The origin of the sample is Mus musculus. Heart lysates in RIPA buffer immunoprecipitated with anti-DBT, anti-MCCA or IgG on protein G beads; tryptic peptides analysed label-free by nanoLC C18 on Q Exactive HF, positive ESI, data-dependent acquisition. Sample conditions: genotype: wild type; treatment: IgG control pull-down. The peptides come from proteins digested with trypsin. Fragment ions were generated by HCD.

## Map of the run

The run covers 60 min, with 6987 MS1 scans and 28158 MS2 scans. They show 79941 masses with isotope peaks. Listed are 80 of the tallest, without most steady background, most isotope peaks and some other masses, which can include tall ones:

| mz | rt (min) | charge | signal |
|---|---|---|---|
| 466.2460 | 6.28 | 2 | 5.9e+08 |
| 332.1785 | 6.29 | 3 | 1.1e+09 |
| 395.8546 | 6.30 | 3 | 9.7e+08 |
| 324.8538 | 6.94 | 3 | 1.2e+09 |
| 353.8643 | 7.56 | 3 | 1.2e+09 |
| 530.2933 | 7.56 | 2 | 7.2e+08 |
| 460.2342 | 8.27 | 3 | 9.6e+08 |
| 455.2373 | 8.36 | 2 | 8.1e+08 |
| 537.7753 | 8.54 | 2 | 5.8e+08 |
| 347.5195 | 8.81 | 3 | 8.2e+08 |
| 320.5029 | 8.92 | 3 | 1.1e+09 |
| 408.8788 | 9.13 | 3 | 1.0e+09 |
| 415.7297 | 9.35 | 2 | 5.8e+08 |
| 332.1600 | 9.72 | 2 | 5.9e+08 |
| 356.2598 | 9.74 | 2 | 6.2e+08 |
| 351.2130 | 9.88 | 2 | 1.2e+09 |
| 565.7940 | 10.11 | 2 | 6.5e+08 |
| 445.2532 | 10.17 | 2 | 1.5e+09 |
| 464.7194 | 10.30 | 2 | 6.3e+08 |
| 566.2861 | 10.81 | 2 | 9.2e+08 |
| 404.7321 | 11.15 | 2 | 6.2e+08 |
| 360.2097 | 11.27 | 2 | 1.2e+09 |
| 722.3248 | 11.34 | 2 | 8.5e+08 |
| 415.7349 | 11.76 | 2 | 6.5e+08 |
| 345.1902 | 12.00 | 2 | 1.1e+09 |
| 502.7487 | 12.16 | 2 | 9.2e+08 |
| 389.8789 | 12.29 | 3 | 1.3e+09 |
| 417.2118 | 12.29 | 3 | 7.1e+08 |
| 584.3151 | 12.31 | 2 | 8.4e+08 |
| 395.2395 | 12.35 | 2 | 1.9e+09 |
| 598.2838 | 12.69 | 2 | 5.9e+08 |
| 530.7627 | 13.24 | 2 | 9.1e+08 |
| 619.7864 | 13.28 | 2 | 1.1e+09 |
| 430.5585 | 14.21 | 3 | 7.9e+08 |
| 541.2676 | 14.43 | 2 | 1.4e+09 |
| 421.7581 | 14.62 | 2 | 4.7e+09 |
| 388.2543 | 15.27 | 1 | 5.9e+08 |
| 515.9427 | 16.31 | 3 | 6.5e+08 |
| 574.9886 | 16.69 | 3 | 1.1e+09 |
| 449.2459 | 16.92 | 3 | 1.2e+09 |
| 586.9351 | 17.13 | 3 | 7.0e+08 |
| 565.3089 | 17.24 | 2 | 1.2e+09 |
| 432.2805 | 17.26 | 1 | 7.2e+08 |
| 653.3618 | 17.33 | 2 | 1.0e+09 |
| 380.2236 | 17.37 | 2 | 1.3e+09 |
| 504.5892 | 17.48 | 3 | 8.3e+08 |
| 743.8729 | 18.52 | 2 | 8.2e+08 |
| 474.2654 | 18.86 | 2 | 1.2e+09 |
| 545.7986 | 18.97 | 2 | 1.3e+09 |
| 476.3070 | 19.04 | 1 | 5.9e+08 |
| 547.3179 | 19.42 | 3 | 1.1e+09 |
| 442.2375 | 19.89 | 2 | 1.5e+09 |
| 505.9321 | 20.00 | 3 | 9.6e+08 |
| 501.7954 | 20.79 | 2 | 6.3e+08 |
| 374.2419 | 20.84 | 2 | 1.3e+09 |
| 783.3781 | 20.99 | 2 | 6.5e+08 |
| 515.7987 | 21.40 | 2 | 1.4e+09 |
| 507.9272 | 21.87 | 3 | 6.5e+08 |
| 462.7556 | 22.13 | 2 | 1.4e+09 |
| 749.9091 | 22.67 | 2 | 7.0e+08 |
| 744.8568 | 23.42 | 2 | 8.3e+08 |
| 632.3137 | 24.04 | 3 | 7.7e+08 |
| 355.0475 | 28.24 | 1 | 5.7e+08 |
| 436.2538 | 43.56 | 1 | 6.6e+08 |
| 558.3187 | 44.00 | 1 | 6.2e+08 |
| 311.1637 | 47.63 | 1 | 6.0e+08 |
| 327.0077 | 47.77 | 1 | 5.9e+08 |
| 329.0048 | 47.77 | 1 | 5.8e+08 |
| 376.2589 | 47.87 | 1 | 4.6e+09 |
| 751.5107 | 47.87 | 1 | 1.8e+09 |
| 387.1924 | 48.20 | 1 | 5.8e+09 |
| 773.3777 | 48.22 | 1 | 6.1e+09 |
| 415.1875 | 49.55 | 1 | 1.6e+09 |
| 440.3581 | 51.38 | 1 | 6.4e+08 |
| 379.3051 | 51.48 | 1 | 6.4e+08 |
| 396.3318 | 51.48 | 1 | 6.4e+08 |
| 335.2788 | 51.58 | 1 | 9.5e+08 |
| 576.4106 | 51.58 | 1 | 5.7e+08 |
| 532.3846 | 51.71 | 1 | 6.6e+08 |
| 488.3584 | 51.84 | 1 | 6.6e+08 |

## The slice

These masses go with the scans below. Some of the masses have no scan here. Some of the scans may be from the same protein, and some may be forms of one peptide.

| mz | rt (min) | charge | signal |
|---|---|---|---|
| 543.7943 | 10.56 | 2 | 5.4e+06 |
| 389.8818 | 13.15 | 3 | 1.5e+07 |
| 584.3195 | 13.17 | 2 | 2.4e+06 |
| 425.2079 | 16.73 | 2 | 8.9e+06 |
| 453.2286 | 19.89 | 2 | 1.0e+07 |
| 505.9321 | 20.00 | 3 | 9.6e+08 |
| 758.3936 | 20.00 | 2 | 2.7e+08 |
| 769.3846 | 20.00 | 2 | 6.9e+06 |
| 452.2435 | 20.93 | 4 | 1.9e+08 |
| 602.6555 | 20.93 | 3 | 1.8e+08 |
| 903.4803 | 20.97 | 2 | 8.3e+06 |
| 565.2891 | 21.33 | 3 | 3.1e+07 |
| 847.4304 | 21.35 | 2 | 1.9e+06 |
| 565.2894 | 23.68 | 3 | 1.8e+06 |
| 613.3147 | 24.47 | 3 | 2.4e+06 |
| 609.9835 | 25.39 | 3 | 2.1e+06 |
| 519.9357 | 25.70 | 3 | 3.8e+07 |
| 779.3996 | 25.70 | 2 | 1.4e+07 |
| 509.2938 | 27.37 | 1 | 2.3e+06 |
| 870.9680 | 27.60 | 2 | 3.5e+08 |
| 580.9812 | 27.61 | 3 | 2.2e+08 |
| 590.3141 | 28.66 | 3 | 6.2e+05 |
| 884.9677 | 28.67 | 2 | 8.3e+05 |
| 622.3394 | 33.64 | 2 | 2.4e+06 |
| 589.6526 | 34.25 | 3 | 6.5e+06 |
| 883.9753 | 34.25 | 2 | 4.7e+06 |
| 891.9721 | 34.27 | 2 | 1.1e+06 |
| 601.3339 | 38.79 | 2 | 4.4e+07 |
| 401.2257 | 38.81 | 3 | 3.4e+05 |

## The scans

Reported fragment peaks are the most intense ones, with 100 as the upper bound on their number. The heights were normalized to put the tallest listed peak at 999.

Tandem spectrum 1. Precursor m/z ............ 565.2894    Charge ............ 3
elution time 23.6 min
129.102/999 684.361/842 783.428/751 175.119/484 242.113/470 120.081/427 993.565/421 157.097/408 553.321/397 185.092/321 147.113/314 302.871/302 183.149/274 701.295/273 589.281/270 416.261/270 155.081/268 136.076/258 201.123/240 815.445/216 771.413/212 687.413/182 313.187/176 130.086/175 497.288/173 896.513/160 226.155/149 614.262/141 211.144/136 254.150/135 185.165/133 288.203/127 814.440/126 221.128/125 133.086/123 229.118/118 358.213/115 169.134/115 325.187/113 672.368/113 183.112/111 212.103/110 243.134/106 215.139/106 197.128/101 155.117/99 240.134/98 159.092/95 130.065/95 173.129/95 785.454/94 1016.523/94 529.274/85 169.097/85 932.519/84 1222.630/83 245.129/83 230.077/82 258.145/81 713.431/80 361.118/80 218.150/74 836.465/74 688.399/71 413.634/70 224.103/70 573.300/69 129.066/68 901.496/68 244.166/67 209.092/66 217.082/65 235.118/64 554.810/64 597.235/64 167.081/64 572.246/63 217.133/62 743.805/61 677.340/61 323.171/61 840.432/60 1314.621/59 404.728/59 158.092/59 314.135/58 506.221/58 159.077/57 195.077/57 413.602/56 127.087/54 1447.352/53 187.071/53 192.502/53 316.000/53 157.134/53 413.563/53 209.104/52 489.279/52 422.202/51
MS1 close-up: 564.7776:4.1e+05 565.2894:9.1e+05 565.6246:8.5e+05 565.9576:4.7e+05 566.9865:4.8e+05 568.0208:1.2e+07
Explained peaks:
175.119  y1
288.203  y2
416.261  y3
553.321  y4
684.361  y5
783.428  y6
896.513  y7
993.565  y8
497.288  y8++
1222.630  y10
677.340  y11++
185.092  b2
242.113  b3
701.295  b7
158.092  y1-NH3
167.081  b2-H2O
224.103  b3-H2O
323.171  b4-H2O
157.097  a2
254.150  internal-PGV
325.187  internal-NPL
361.118  internal-MDN
614.262  internal-PGVMDN
Candidate: SPGVMDNPLVMHQLR
How sure: probable, 90%
Also possible: none

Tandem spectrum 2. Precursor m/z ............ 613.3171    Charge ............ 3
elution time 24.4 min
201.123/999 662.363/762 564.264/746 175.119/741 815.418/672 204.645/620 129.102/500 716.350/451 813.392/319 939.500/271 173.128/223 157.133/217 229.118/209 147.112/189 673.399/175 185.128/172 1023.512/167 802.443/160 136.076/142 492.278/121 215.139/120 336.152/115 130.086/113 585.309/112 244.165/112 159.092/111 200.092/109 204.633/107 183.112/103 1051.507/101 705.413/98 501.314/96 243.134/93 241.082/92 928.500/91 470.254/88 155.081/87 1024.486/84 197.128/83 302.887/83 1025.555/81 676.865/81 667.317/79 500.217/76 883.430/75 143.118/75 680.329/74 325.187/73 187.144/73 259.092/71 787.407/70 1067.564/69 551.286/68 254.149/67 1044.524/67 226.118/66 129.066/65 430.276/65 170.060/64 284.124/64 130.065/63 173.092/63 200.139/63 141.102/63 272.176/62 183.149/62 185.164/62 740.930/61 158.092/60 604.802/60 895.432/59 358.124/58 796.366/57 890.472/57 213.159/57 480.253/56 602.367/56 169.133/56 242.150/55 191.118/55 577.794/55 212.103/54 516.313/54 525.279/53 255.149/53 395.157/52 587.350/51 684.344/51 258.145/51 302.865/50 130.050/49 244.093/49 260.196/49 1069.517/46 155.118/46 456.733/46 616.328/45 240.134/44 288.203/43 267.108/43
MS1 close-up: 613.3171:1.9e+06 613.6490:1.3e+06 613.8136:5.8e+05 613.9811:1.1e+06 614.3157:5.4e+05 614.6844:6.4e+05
Explained peaks: none
Candidate: no reliable match

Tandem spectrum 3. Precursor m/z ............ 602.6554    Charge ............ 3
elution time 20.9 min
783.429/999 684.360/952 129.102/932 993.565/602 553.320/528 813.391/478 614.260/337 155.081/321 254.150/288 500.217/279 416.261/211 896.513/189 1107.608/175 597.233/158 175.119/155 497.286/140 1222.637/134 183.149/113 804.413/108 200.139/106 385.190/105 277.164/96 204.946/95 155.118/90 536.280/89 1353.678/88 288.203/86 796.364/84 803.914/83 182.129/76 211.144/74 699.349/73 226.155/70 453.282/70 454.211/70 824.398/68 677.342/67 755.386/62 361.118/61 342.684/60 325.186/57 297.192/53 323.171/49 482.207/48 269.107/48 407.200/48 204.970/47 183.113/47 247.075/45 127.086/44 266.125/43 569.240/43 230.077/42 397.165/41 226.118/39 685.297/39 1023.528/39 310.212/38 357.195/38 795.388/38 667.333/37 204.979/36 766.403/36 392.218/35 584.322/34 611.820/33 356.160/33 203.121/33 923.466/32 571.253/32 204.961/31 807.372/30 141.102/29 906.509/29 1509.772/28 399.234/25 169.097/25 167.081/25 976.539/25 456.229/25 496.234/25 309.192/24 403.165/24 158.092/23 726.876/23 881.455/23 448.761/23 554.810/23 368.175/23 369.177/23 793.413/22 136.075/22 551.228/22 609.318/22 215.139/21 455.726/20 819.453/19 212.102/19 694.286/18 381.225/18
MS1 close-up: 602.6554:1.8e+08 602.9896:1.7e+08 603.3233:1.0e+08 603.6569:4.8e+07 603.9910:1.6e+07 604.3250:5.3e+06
Explained peaks:
175.119  y1
288.203  y2
416.261  y3
553.320  y4
277.164  y4++
684.360  y5
342.684  y5++
783.429  y6
392.218  y6++
896.513  y7
448.761  y7++
993.565  y8
497.286  y8++
1107.608  y9
1222.637  y10
611.820  y10++
1353.678  y11
677.342  y11++
726.876  y12++
1509.772  y13
755.386  y13++
803.914  y14++
536.280  y14+++
200.139  b2
297.192  b3
453.282  b5
584.322  b6
699.349  b7
813.391  b8
407.200  b8++
455.726  b9++
1023.528  b10
158.092  y1-NH3
399.234  y3-NH3
667.333  y5-NH3
766.403  y6-NH3
976.539  y8-NH3
182.129  b2-H2O
183.113  b2-NH3
169.097  b4-NH3++
795.388  b8-H2O
796.364  b8-NH3
127.086  internal-PG-CO
155.081  internal-PG
183.149  internal-PL-CO
211.144  internal-PL
212.102  internal-NP
226.118  internal-APG
230.077  internal-DN
247.075  internal-MD
254.150  internal-PGV
266.125  internal-HQ
269.107  internal-MH
310.212  internal-PLV
325.186  internal-NPL
361.118  internal-MDN
368.175  internal-VMH
385.190  internal-PGVM
397.165  internal-MHQ
403.165  internal-GVMD
496.234  internal-VMHQ
500.217  internal-PGVMD
614.260  internal-PGVMDN
804.413  y14++ 13C
Candidate: KAPGVMDNPLVMHQLR
How sure: secure, 99%
Also possible: none
Protein: Myosin-6 (Myh6, Q02566)

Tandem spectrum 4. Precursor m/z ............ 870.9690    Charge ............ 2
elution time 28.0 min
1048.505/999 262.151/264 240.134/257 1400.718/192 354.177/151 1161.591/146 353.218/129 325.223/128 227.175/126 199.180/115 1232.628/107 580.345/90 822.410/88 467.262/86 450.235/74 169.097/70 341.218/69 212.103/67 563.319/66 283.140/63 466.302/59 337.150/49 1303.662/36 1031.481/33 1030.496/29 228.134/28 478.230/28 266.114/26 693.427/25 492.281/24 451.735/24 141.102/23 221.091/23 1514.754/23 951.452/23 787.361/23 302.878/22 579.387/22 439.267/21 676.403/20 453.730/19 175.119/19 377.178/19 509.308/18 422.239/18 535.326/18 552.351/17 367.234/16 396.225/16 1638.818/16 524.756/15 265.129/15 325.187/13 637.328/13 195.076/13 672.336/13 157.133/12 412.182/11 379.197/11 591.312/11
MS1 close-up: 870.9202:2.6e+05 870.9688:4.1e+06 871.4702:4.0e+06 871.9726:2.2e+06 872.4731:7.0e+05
Explained peaks:
175.119  y1
262.151  y2
377.178  y3
637.328  y5
822.410  y7
951.452  y8
1048.505  y9
524.756  y9++
1161.591  y10
1232.628  y11
1303.662  y12
1400.718  y13
1514.754  y14
227.175  b2
341.218  b3
509.308  b5
580.345  b6
693.427  b7
1030.496  y9-H2O
1031.481  y9-NH3
492.281  b5-NH3
563.319  b6-NH3
676.403  b7-NH3
199.180  a2
552.351  a6
141.102  internal-PA-CO
169.097  internal-PA
212.103  internal-NP
228.134  internal-LN
240.134  internal-PAA
283.140  internal-NPA
325.187  internal-LNP
353.218  internal-PAAI
354.177  internal-NPAA
396.225  internal-LNPA
412.182  internal-PEGQ
672.336  internal-PEGQFI
Candidate: ILNPAAIPEGQFIDSR
How sure: secure, 99%
Also possible: none
Protein: Myosin-6 (Myh6, Q02566) (or a close relative)

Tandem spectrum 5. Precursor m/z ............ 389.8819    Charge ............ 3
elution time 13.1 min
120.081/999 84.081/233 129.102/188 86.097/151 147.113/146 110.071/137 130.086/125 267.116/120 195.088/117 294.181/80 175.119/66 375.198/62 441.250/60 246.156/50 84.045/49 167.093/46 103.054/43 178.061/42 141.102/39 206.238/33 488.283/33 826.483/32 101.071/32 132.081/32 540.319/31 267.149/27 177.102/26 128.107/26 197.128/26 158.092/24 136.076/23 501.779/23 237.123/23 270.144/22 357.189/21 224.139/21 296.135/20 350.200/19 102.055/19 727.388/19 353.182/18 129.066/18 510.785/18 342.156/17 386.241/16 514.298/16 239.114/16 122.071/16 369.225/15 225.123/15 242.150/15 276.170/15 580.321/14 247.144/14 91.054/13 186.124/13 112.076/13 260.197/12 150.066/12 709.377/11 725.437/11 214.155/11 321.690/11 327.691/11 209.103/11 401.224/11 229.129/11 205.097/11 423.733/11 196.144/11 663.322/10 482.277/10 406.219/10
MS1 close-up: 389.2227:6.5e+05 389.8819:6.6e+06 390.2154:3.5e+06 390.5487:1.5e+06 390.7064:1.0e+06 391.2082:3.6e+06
Explained peaks:
147.113  y1
294.181  y2
441.250  y3
540.319  y4
725.437  y5
826.483  y6
482.277  y7++
510.785  y8++
205.097  b2
342.156  b3
727.388  b6
129.102  y1-H2O
130.086  y1-NH3
276.170  y2-H2O
501.779  y8-H2O++
709.377  b6-H2O
177.102  a2
167.093  internal-GH-CO
195.088  internal-GH
239.114  internal-HT
247.144  internal-VF
296.135  internal-GHT
386.241  internal-TK[+57.0215]V
84.081  imm K-NH3
110.071  imm H
120.081  imm F
Candidate: FGHTK[+57.0215]VFFK
How sure: probable, 90%
Also possible: none
Protein: Myosin-6 (Myh6, Q02566) (or a close relative)

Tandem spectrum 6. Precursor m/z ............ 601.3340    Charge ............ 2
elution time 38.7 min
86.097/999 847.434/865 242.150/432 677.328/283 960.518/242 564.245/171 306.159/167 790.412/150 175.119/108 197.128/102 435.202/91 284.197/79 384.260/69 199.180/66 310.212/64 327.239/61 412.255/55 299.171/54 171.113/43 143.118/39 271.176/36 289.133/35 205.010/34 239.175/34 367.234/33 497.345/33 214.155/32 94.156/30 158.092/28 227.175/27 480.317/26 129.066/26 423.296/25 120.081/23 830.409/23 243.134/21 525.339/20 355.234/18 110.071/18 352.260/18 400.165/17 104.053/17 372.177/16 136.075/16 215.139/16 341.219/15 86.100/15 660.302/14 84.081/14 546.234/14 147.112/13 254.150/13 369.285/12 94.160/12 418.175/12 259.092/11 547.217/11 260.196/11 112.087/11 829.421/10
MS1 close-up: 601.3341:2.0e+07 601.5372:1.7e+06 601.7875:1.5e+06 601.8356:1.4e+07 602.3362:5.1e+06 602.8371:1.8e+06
Explained peaks:
175.119  y1
306.159  y2
435.202  y3
564.245  y4
677.328  y5
790.412  y6
847.434  y7
960.518  y8
129.066  b2
242.150  b3
355.234  b4
412.255  b5
525.339  b6
158.092  y1-NH3
289.133  y2-NH3
418.175  y3-NH3
546.234  y4-H2O
547.217  y4-NH3
660.302  y5-NH3
829.421  y7-H2O
830.409  y7-NH3
214.155  a3
327.239  a4
384.260  a5
497.345  a6
143.118  internal-GL-CO
171.113  internal-GL
199.180  internal-LL-CO
215.139  internal-LE-CO
227.175  internal-LL
243.134  internal-LE
259.092  internal-EE
284.197  internal-GLL
341.219  internal-GLLG
372.177  internal-LEE
86.097  imm L/I
104.053  imm M
112.087  imm R-NH3
Candidate: AGLLGLLEEMR
How sure: secure, 99%
Also possible: none
Protein: Myosin-6 (Myh6, Q02566) (or a close relative)

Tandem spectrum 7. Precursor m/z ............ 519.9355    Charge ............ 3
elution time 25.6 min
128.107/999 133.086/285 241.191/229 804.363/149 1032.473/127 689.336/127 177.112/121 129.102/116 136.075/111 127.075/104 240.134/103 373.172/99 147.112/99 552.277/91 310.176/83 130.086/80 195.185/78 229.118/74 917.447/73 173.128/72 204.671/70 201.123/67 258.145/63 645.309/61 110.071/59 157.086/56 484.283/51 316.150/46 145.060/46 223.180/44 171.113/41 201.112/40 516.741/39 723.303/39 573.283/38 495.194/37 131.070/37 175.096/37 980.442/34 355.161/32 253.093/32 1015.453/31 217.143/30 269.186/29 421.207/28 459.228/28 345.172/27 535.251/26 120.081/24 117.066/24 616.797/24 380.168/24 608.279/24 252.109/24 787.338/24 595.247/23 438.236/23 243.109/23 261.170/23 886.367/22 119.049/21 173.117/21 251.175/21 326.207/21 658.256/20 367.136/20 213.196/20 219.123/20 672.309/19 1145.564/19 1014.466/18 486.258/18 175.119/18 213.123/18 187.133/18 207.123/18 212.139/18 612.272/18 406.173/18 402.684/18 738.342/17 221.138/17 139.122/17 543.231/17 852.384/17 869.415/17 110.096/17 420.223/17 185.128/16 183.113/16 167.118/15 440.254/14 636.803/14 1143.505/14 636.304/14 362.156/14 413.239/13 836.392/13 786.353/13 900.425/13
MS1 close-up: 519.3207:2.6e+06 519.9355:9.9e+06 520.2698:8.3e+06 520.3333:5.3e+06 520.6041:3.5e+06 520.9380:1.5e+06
Explained peaks:
147.112  y1
310.176  y2
438.236  y3
552.277  y4
689.336  y5
345.172  y5++
804.363  y6
402.684  y6++
917.447  y7
459.228  y7++
1032.473  y8
516.741  y8++
1145.564  y9
573.283  y9++
616.797  y10++
645.309  y11++
269.186  b2
326.207  b3
413.239  b4
129.102  y1-H2O
130.086  y1-NH3
420.223  y3-H2O
421.207  y3-NH3
535.251  y4-NH3
672.309  y5-NH3
786.353  y6-H2O
787.338  y6-NH3
900.425  y7-NH3
1014.466  y8-H2O
1015.453  y8-NH3
636.304  y11-H2O++
251.175  b2-H2O
128.107  a1
241.191  a2
117.066  internal-GS-CO
145.060  internal-GS
171.113  internal-LG
173.128  internal-SL-CO
183.113  internal-SL-H2O
201.123  internal-SL
229.118  internal-LD
240.134  internal-LGS-H2O
243.109  internal-NQ
252.109  internal-HN
253.093  internal-DH
258.145  internal-LGS
316.150  internal-SLD
367.136  internal-DHN
373.172  internal-GSLD
380.168  internal-HNQ
406.173  internal-NQY
495.194  internal-DHNQ
543.231  internal-HNQY
110.071  imm H
136.075  imm Y
636.803  y11-H2O++ 13C
Candidate: [+42.0106]-LLGSLDIDHNQYK
How sure: probable, 85%
Also possible: none
Protein: Myosin-6 (Myh6, Q02566) (or a close relative)

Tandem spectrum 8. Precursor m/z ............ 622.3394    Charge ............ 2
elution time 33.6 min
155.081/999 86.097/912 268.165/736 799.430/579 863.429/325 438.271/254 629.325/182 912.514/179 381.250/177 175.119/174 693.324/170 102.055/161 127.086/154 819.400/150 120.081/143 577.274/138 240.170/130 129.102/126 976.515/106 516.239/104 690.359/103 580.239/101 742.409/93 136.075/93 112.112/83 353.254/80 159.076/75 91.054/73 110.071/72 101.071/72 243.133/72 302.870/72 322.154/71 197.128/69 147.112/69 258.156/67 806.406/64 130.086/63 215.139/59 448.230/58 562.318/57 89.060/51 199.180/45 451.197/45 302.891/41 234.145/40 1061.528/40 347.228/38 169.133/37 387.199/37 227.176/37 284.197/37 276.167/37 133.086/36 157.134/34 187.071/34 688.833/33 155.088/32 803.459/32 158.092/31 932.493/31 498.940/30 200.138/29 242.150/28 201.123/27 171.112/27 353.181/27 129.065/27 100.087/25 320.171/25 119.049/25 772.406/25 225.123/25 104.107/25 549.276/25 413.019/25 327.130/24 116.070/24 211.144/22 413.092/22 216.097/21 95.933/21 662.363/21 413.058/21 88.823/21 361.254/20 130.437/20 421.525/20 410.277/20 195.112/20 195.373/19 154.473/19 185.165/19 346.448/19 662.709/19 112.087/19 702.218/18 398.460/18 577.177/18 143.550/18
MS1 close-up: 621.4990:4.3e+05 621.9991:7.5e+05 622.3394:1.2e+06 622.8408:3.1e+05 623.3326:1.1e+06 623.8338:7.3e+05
Explained peaks:
175.119  y1
322.154  y2
451.197  y3
580.239  y4
693.324  y5
806.406  y6
863.429  y7
976.515  y8
155.081  b2
268.165  b3
381.250  b4
438.271  b5
158.092  y1-NH3
258.156  y2-CH4SO
387.199  y3-CH4SO
516.239  y4-CH4SO
629.325  y5-CH4SO
742.409  y6-CH4SO
799.430  y7-CH4SO
912.514  y8-CH4SO
127.086  a2
240.170  a3
353.254  a4
410.277  a5
171.112  internal-GL
199.180  internal-LL-CO
215.139  internal-LE-CO
225.123  internal-LE-H2O
227.176  internal-LL
243.133  internal-LE
284.197  internal-GLL
86.097  imm L/I
102.055  imm E
112.087  imm R-NH3
Candidate: [+26.0157]-AGLLGLLEEM[+15.9949]R
How sure: probable, 90%
Also possible: none
Protein: Myosin-6 (Myh6, Q02566) (or a close relative)

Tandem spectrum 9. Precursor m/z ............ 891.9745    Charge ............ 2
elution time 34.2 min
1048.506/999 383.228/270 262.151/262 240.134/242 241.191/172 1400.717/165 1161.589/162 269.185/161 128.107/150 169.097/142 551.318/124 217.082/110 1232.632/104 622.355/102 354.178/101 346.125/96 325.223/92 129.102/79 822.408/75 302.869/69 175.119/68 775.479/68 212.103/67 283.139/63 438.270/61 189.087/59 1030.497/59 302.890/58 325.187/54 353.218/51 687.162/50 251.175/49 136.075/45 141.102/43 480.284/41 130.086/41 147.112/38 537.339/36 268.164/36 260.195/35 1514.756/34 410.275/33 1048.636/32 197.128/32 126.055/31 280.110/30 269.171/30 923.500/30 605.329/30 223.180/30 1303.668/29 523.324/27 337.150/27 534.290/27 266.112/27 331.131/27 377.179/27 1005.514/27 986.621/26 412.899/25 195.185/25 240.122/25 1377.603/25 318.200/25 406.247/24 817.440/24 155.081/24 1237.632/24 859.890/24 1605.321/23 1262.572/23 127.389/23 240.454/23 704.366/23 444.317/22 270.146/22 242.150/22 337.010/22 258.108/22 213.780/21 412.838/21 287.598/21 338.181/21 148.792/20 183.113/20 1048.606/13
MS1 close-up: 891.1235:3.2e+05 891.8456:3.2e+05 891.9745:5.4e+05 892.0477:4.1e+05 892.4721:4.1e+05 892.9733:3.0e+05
Relative to scan 4, the neutral mass is about 42.01 Da heavier. Shared peaks include that scan's y3, y7, y9, y10, y11, y12, y13 and y14. Shifted by that mass: that scan's b2 to 269.185, b3 to 383.228, b5 to 551.318, b6 to 622.355.
Explained peaks:
175.119  y1
262.151  y2
377.179  y3
822.408  y7
1048.506  y9
1161.589  y10
1232.632  y11
1303.668  y12
1400.717  y13
1514.756  y14
269.185  b2
383.228  b3
480.284  b4
551.318  b5
622.355  b6
1030.497  y9-H2O
251.175  b2-H2O
534.290  b5-NH3
605.329  b6-NH3
128.107  a1
241.191  a2
523.324  a5
141.102  internal-PA-CO
169.097  internal-PA
212.103  internal-NP
240.134  internal-PAA
283.139  internal-NPA
325.187  internal-LNP
353.218  internal-PAAI
354.178  internal-NPAA
Candidate: [+42.0106]-ILNPAAIPEGQFIDSR
How sure: probable, 85%
Also possible: none
Protein: Myosin-6 (Myh6, Q02566) (or a close relative)

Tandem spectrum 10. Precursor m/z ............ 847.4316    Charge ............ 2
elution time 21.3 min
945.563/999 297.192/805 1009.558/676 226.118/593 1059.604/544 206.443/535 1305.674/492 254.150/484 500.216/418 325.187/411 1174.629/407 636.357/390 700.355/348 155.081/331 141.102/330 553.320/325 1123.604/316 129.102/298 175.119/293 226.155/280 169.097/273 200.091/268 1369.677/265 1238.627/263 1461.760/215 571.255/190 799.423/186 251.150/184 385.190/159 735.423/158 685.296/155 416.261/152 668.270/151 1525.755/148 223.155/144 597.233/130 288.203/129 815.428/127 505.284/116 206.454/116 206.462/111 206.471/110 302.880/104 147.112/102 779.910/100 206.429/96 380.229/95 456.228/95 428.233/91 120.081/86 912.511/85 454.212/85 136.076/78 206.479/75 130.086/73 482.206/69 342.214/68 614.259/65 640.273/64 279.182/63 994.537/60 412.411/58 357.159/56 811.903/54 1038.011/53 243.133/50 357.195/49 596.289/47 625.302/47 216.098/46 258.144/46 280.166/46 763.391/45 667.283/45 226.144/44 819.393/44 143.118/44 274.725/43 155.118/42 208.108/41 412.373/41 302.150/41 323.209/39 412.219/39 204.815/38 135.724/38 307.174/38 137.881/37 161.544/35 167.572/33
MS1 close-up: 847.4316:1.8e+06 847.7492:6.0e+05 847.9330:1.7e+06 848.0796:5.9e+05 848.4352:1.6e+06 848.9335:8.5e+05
Against scan 3, this peptide measures about 112.10 Da lighter. Recurring here: scan 3's y1, y2, y3 and y4.
Explained peaks:
175.119  y1
288.203  y2
416.261  y3
553.320  y4
700.355  y5
799.423  y6
912.511  y7
1009.558  y8
505.284  y8++
1123.604  y9
1238.627  y10
1369.677  y11
1525.755  y13
763.391  y13++
811.903  y14++
169.097  b2
226.118  b3
325.187  b4
456.228  b5
571.255  b6
685.296  b7
636.357  y5-CH4SO
735.423  y6-CH4SO
945.563  y8-CH4SO
1059.604  y9-CH4SO
1174.629  y10-CH4SO
1305.674  y11-CH4SO
1461.760  y13-CH4SO
779.910  y14-CH4SO++
208.108  b3-H2O
307.174  b4-H2O
667.283  b7-H2O
668.270  b7-NH3
141.102  a2
297.192  a4
428.233  a5
815.428  precursor-CH4SO++
254.150  internal-PGV
385.190  internal-PGVM
500.216  internal-PGVMD
614.259  internal-PGVMDN
Candidate: APGVMDNPLVM[+15.9949]HQLR
How sure: secure, 99%
Also possible: none
Protein: Myosin-6 (Myh6, Q02566)

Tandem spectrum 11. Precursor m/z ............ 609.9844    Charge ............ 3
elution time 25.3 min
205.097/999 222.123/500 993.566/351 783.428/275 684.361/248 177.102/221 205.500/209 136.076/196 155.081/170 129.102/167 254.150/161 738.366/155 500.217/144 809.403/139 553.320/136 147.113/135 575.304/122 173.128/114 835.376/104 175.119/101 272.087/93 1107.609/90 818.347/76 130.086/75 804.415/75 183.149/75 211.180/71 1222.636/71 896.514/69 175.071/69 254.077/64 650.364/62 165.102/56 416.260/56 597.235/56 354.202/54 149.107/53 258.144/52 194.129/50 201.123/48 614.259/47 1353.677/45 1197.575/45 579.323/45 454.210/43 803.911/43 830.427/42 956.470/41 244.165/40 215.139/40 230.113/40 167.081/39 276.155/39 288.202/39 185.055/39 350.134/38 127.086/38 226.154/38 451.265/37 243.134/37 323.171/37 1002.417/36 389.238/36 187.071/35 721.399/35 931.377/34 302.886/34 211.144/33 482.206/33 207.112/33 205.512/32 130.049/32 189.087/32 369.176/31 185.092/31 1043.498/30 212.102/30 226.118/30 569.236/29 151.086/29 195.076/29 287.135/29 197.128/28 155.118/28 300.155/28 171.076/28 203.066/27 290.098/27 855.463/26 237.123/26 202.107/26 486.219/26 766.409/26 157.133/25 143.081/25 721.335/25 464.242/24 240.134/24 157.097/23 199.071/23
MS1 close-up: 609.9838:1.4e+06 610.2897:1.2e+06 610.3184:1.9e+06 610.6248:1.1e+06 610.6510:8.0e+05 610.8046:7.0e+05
Explained peaks: none
Candidate: no confident match

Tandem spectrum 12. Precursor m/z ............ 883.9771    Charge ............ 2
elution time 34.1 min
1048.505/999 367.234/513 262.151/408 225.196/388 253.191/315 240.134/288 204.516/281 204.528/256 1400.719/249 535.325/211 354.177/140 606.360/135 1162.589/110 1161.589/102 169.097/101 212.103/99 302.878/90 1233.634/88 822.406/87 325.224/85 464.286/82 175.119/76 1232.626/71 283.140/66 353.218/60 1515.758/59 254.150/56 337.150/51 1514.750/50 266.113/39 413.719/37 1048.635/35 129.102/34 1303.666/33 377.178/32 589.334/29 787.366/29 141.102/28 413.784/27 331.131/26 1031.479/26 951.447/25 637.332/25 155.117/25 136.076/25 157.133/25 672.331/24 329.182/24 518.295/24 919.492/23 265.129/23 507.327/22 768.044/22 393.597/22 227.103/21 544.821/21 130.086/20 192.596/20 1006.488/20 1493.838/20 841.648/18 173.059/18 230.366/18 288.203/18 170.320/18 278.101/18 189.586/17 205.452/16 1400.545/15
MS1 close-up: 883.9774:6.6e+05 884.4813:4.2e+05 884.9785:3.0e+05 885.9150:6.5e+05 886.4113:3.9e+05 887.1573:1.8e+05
Against scan 4, this peptide measures about 26.02 Da heavier. Shared peaks include scan 4's y7, y8, y9, y10, y11, y12, y13 and y14. Shifted by that mass: scan 4's b2 to 253.191, b3 to 367.234, b5 to 535.325, b6 to 606.360.
Explained peaks:
175.119  y1
262.151  y2
377.178  y3
637.332  y5
822.406  y7
951.447  y8
1048.505  y9
1161.589  y10
1232.626  y11
1303.666  y12
1400.719  y13
1514.750  y14
253.191  b2
367.234  b3
464.286  b4
535.325  b5
606.360  b6
1031.479  y9-NH3
518.295  b5-NH3
589.334  b6-NH3
225.196  a2
507.327  a5
141.102  internal-PA-CO
169.097  internal-PA
212.103  internal-NP
227.103  internal-PE
240.134  internal-PAA
283.140  internal-NPA
353.218  internal-PAAI
354.177  internal-NPAA
672.331  internal-PEGQFI
1162.589  y10 13C
1233.634  y11 13C
1515.758  y14 13C
Candidate: [+26.0157]-ILNPAAIPEGQFIDSR
How sure: probable, 90%
Also possible: none
Protein: Myosin-6 (Myh6, Q02566) (or a close relative)

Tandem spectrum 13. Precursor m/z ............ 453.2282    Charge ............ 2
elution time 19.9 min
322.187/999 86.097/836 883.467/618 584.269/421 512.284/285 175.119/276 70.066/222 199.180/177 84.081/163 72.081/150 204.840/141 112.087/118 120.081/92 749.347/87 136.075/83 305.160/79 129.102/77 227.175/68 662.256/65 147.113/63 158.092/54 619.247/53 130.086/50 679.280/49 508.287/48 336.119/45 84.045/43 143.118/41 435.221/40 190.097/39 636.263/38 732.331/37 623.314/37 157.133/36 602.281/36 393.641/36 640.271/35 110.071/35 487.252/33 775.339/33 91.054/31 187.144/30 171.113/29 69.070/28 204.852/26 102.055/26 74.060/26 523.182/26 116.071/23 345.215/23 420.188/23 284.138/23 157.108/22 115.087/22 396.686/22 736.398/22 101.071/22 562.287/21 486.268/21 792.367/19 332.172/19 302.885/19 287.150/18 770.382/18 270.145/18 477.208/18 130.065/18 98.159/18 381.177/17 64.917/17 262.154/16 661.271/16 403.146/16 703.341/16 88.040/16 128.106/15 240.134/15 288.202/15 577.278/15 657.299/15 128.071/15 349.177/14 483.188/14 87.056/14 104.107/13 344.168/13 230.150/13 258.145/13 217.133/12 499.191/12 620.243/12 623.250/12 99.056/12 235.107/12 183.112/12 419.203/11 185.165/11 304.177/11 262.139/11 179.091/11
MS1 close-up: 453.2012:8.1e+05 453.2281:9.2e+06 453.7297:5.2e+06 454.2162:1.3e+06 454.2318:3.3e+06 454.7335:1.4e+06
Explained peaks:
175.119  y1
322.187  y2
679.280  y5
792.367  y6
396.686  y6++
227.175  b2
584.269  b5
157.108  y1-H2O
158.092  y1-NH3
304.177  y2-H2O
305.160  y2-NH3
499.191  y4-NH3
661.271  y5-H2O
662.256  y5-NH3
775.339  y6-NH3
199.180  a2
86.097  imm L/I
112.087  imm R-NH3
120.081  imm F
136.075  imm Y
Candidate: ILYGDFR plus a sodium ion in place of a proton (+21.982 Da), site not determined
How sure: probable, 90%
Also possible: none
Protein: Myosin-6 (Myh6, Q02566) (or a close relative)

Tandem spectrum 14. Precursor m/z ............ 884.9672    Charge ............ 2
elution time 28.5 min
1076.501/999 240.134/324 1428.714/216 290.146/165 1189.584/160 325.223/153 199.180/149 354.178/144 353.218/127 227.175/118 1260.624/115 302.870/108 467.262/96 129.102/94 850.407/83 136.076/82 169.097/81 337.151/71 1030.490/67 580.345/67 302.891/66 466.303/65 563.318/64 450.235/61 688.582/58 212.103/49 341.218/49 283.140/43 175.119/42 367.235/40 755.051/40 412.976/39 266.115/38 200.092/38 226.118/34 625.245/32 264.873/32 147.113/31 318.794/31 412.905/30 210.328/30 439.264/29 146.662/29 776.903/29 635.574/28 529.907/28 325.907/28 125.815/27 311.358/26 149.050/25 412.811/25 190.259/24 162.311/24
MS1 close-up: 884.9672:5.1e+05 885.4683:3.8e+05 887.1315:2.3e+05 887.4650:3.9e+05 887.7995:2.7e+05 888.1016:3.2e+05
Compared with scan 4, the neutral mass is about 28.00 Da heavier. Shared peaks include scan 4's b2, b3, b6 and y1. Shifted by that mass: that scan's y2 to 290.146, y7 to 850.407, y9 to 1076.501, y10 to 1189.584, y11 to 1260.624.
Explained peaks:
175.119  y1
290.146  y2
850.407  y7
1076.501  y9
1189.584  y10
1260.624  y11
1428.714  y13
227.175  b2
341.218  b3
580.345  b6
563.318  b6-NH3
199.180  a2
169.097  internal-PA
212.103  internal-NP
240.134  internal-PAA
283.140  internal-NPA
353.218  internal-PAAI
354.178  internal-NPAA
Candidate: ILNPAAIPEGQFIDS[+27.9949]R
How sure: probable, 90%
Also possible: none
Protein: Myosin-6 (Myh6, Q02566) (or a close relative)

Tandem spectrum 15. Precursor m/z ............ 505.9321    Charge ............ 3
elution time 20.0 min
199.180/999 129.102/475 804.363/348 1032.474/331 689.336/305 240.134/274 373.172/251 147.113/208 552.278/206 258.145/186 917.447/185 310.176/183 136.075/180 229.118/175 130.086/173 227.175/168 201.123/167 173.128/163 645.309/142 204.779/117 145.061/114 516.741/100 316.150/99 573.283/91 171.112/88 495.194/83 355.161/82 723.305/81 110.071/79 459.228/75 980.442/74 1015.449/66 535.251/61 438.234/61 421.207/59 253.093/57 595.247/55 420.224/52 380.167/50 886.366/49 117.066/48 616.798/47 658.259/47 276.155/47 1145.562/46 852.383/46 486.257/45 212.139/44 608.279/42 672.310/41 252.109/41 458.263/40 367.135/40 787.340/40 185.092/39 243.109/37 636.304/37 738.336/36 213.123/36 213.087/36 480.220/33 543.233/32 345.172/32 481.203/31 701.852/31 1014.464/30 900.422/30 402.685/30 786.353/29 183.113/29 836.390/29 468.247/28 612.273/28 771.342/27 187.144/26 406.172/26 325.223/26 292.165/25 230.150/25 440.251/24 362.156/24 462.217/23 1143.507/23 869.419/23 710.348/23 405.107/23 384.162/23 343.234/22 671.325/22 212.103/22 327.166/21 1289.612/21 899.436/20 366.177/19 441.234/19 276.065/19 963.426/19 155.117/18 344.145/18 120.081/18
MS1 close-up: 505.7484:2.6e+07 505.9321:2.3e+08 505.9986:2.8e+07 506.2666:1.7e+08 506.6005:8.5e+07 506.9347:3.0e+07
Relative to scan 7, the neutral mass is about 42.01 Da lighter. The peaks in common include that scan's y7, y7++, y8, y8++, y9, y9++, y10++ and y11++. Moved by the same mass: scan 7's b2 to 227.175.
Explained peaks:
147.113  y1
310.176  y2
438.234  y3
552.278  y4
689.336  y5
345.172  y5++
804.363  y6
402.685  y6++
917.447  y7
459.228  y7++
1032.474  y8
516.741  y8++
1145.562  y9
573.283  y9++
616.798  y10++
1289.612  y11
645.309  y11++
701.852  y12++
227.175  b2
129.102  y1-H2O
130.086  y1-NH3
292.165  y2-H2O
420.224  y3-H2O
421.207  y3-NH3
535.251  y4-NH3
672.310  y5-NH3
786.353  y6-H2O
787.340  y6-NH3
899.436  y7-H2O
900.422  y7-NH3
1014.464  y8-H2O
1015.449  y8-NH3
608.279  y10-NH3++
636.304  y11-H2O++
199.180  a2
117.066  internal-GS-CO
145.061  internal-GS
171.112  internal-LG
173.128  internal-SL-CO
183.113  internal-SL-H2O
201.123  internal-SL
229.118  internal-LD
240.134  internal-LGS-H2O
243.109  internal-NQ
252.109  internal-HN
253.093  internal-DH
258.145  internal-LGS
316.150  internal-SLD
344.145  internal-DID
366.177  internal-IDH
367.135  internal-DHN
373.172  internal-GSLD
380.167  internal-HNQ
406.172  internal-NQY
480.220  internal-IDHN
481.203  internal-DIDH
495.194  internal-DHNQ
543.233  internal-HNQY
110.071  imm H
136.075  imm Y
Candidate: LLGSLDIDHNQYK
How sure: secure, 99%
Also possible: none
Protein: Myosin-6 (Myh6, Q02566) (or a close relative)

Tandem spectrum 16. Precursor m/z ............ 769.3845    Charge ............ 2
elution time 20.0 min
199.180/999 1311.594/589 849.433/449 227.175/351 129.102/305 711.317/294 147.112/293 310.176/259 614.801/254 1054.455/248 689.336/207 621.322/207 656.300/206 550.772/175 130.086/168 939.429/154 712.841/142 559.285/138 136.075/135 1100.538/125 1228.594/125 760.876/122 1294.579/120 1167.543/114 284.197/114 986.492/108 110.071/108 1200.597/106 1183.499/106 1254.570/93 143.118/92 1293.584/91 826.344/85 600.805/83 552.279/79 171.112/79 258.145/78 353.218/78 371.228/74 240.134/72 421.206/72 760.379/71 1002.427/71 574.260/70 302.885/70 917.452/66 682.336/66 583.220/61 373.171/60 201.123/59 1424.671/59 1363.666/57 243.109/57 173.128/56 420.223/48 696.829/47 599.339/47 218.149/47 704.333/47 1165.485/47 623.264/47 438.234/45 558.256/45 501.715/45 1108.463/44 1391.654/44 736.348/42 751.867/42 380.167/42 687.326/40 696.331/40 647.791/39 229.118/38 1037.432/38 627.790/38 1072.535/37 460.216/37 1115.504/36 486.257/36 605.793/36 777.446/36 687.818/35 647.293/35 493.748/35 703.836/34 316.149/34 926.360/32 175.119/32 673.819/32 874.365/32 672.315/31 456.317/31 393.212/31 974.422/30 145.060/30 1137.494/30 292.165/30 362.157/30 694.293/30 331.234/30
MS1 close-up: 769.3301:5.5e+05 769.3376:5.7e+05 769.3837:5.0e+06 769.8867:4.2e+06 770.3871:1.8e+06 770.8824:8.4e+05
Relative to scan 15, this peptide measures about 21.98 Da heavier. Recurring here: scan 15's b2, y1, y2, y3, y4, y5 and y7. Shifted by that mass, divided by the ion's charge: that scan's y8 to 1054.455, y9 to 1167.543, y10++ to 627.790, y11 to 1311.594, y11++ to 656.300.
Explained peaks:
147.112  y1
310.176  y2
438.234  y3
552.279  y4
689.336  y5
917.452  y7
1054.455  y8
1167.543  y9
1254.570  y10
627.790  y10++
1311.594  y11
656.300  y11++
1424.671  y12
712.841  y12++
227.175  b2
284.197  b3
371.228  b4
621.322  b6
849.433  b8
986.492  b9
493.748  b9++
1100.538  b10
550.772  b10++
1228.594  b11
614.801  b11++
1391.654  b12
696.331  b12++
129.102  y1-H2O
130.086  y1-NH3
292.165  y2-H2O
420.223  y3-H2O
421.206  y3-NH3
672.315  y5-NH3
1037.432  y8-NH3
1293.584  y11-H2O
647.293  y11-H2O++
647.791  y11-NH3++
703.836  y12-H2O++
704.333  y12-NH3++
353.218  b4-H2O
605.793  b11-H2O++
687.326  b12-H2O++
687.818  b12-NH3++
199.180  a2
1072.535  a10
1200.597  a11
1363.666  a12
760.379  precursor-H2O++
760.876  precursor-NH3++
143.118  internal-LG-CO
145.060  internal-GS
171.112  internal-LG
173.128  internal-SL-CO
201.123  internal-SL
229.118  internal-ID
240.134  internal-LGS-H2O
243.109  internal-NQ
258.145  internal-LGS
380.167  internal-HNQ
110.071  imm H
136.075  imm Y
696.829  b12++ 13C
1294.579  y11-H2O 13C
Candidate: LLGSLDIDHNQYK with a sodium ion in place of a proton (+21.982 Da); the site is not settled
How sure: probable, 90%
Also possible: none
Protein: Myosin-6 (Myh6, Q02566) (or a close relative)

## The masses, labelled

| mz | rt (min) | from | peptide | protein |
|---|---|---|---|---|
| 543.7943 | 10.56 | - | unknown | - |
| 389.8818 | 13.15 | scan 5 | FGHTK[+57.0215]VFFK | Myh6 (or a close relative) |
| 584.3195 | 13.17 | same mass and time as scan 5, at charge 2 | FGHTK[+57.0215]VFFK | Myh6 (or a close relative) |
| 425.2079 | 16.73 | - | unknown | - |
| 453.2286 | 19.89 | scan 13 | ILYGDFR + a sodium ion in place of a proton (+21.982 Da) (site open) | Myh6 (or a close relative) |
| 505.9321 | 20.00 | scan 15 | LLGSLDIDHNQYK | Myh6 (or a close relative) |
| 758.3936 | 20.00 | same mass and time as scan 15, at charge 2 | LLGSLDIDHNQYK | Myh6 (or a close relative) |
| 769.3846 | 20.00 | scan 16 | LLGSLDIDHNQYK plus a sodium ion in place of a proton (+21.982 Da), site not determined | Myh6 (or a close relative) |
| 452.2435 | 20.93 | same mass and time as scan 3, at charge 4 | KAPGVMDNPLVMHQLR | Myh6 |
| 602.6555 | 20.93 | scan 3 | KAPGVMDNPLVMHQLR | Myh6 |
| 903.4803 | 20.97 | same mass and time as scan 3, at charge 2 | KAPGVMDNPLVMHQLR | Myh6 |
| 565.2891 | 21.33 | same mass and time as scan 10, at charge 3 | APGVMDNPLVM[+15.9949]HQLR | Myh6 |
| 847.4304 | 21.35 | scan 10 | APGVMDNPLVM[+15.9949]HQLR | Myh6 |
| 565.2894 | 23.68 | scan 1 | SPGVMDNPLVMHQLR | - |
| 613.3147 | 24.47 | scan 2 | unknown | - |
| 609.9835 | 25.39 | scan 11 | unknown | - |
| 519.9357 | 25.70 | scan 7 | [+42.0106]-LLGSLDIDHNQYK | Myh6 (or a close relative) |
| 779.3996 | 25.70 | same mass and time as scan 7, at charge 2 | [+42.0106]-LLGSLDIDHNQYK | Myh6 (or a close relative) |
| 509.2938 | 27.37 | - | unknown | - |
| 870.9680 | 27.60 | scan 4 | ILNPAAIPEGQFIDSR | Myh6 (or a close relative) |
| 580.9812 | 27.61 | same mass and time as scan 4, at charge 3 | ILNPAAIPEGQFIDSR | Myh6 (or a close relative) |
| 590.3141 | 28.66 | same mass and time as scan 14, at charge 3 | ILNPAAIPEGQFIDS[+27.9949]R | Myh6 (or a close relative) |
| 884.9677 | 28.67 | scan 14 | ILNPAAIPEGQFIDS[+27.9949]R | Myh6 (or a close relative) |
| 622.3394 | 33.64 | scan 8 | [+26.0157]-AGLLGLLEEM[+15.9949]R | Myh6 (or a close relative) |
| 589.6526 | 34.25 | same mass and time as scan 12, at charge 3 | [+26.0157]-ILNPAAIPEGQFIDSR | Myh6 (or a close relative) |
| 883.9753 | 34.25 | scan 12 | [+26.0157]-ILNPAAIPEGQFIDSR | Myh6 (or a close relative) |
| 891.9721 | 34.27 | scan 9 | [+42.0106]-ILNPAAIPEGQFIDSR | Myh6 (or a close relative) |
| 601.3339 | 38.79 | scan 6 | AGLLGLLEEMR | Myh6 (or a close relative) |
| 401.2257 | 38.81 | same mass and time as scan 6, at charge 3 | AGLLGLLEEMR | Myh6 (or a close relative) |

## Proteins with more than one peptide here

- Scans 3, 4, 5, 6, 7, 8, 9, 10, 12, 13, 14, 15 and 16: 7 peptides of Myosin-6 (Myh6, Q02566). These scans cover residues 681-696, 715-721, 726-741 and 747-779 of its 1938 residues. 5 of the peptides could also come from a close relative.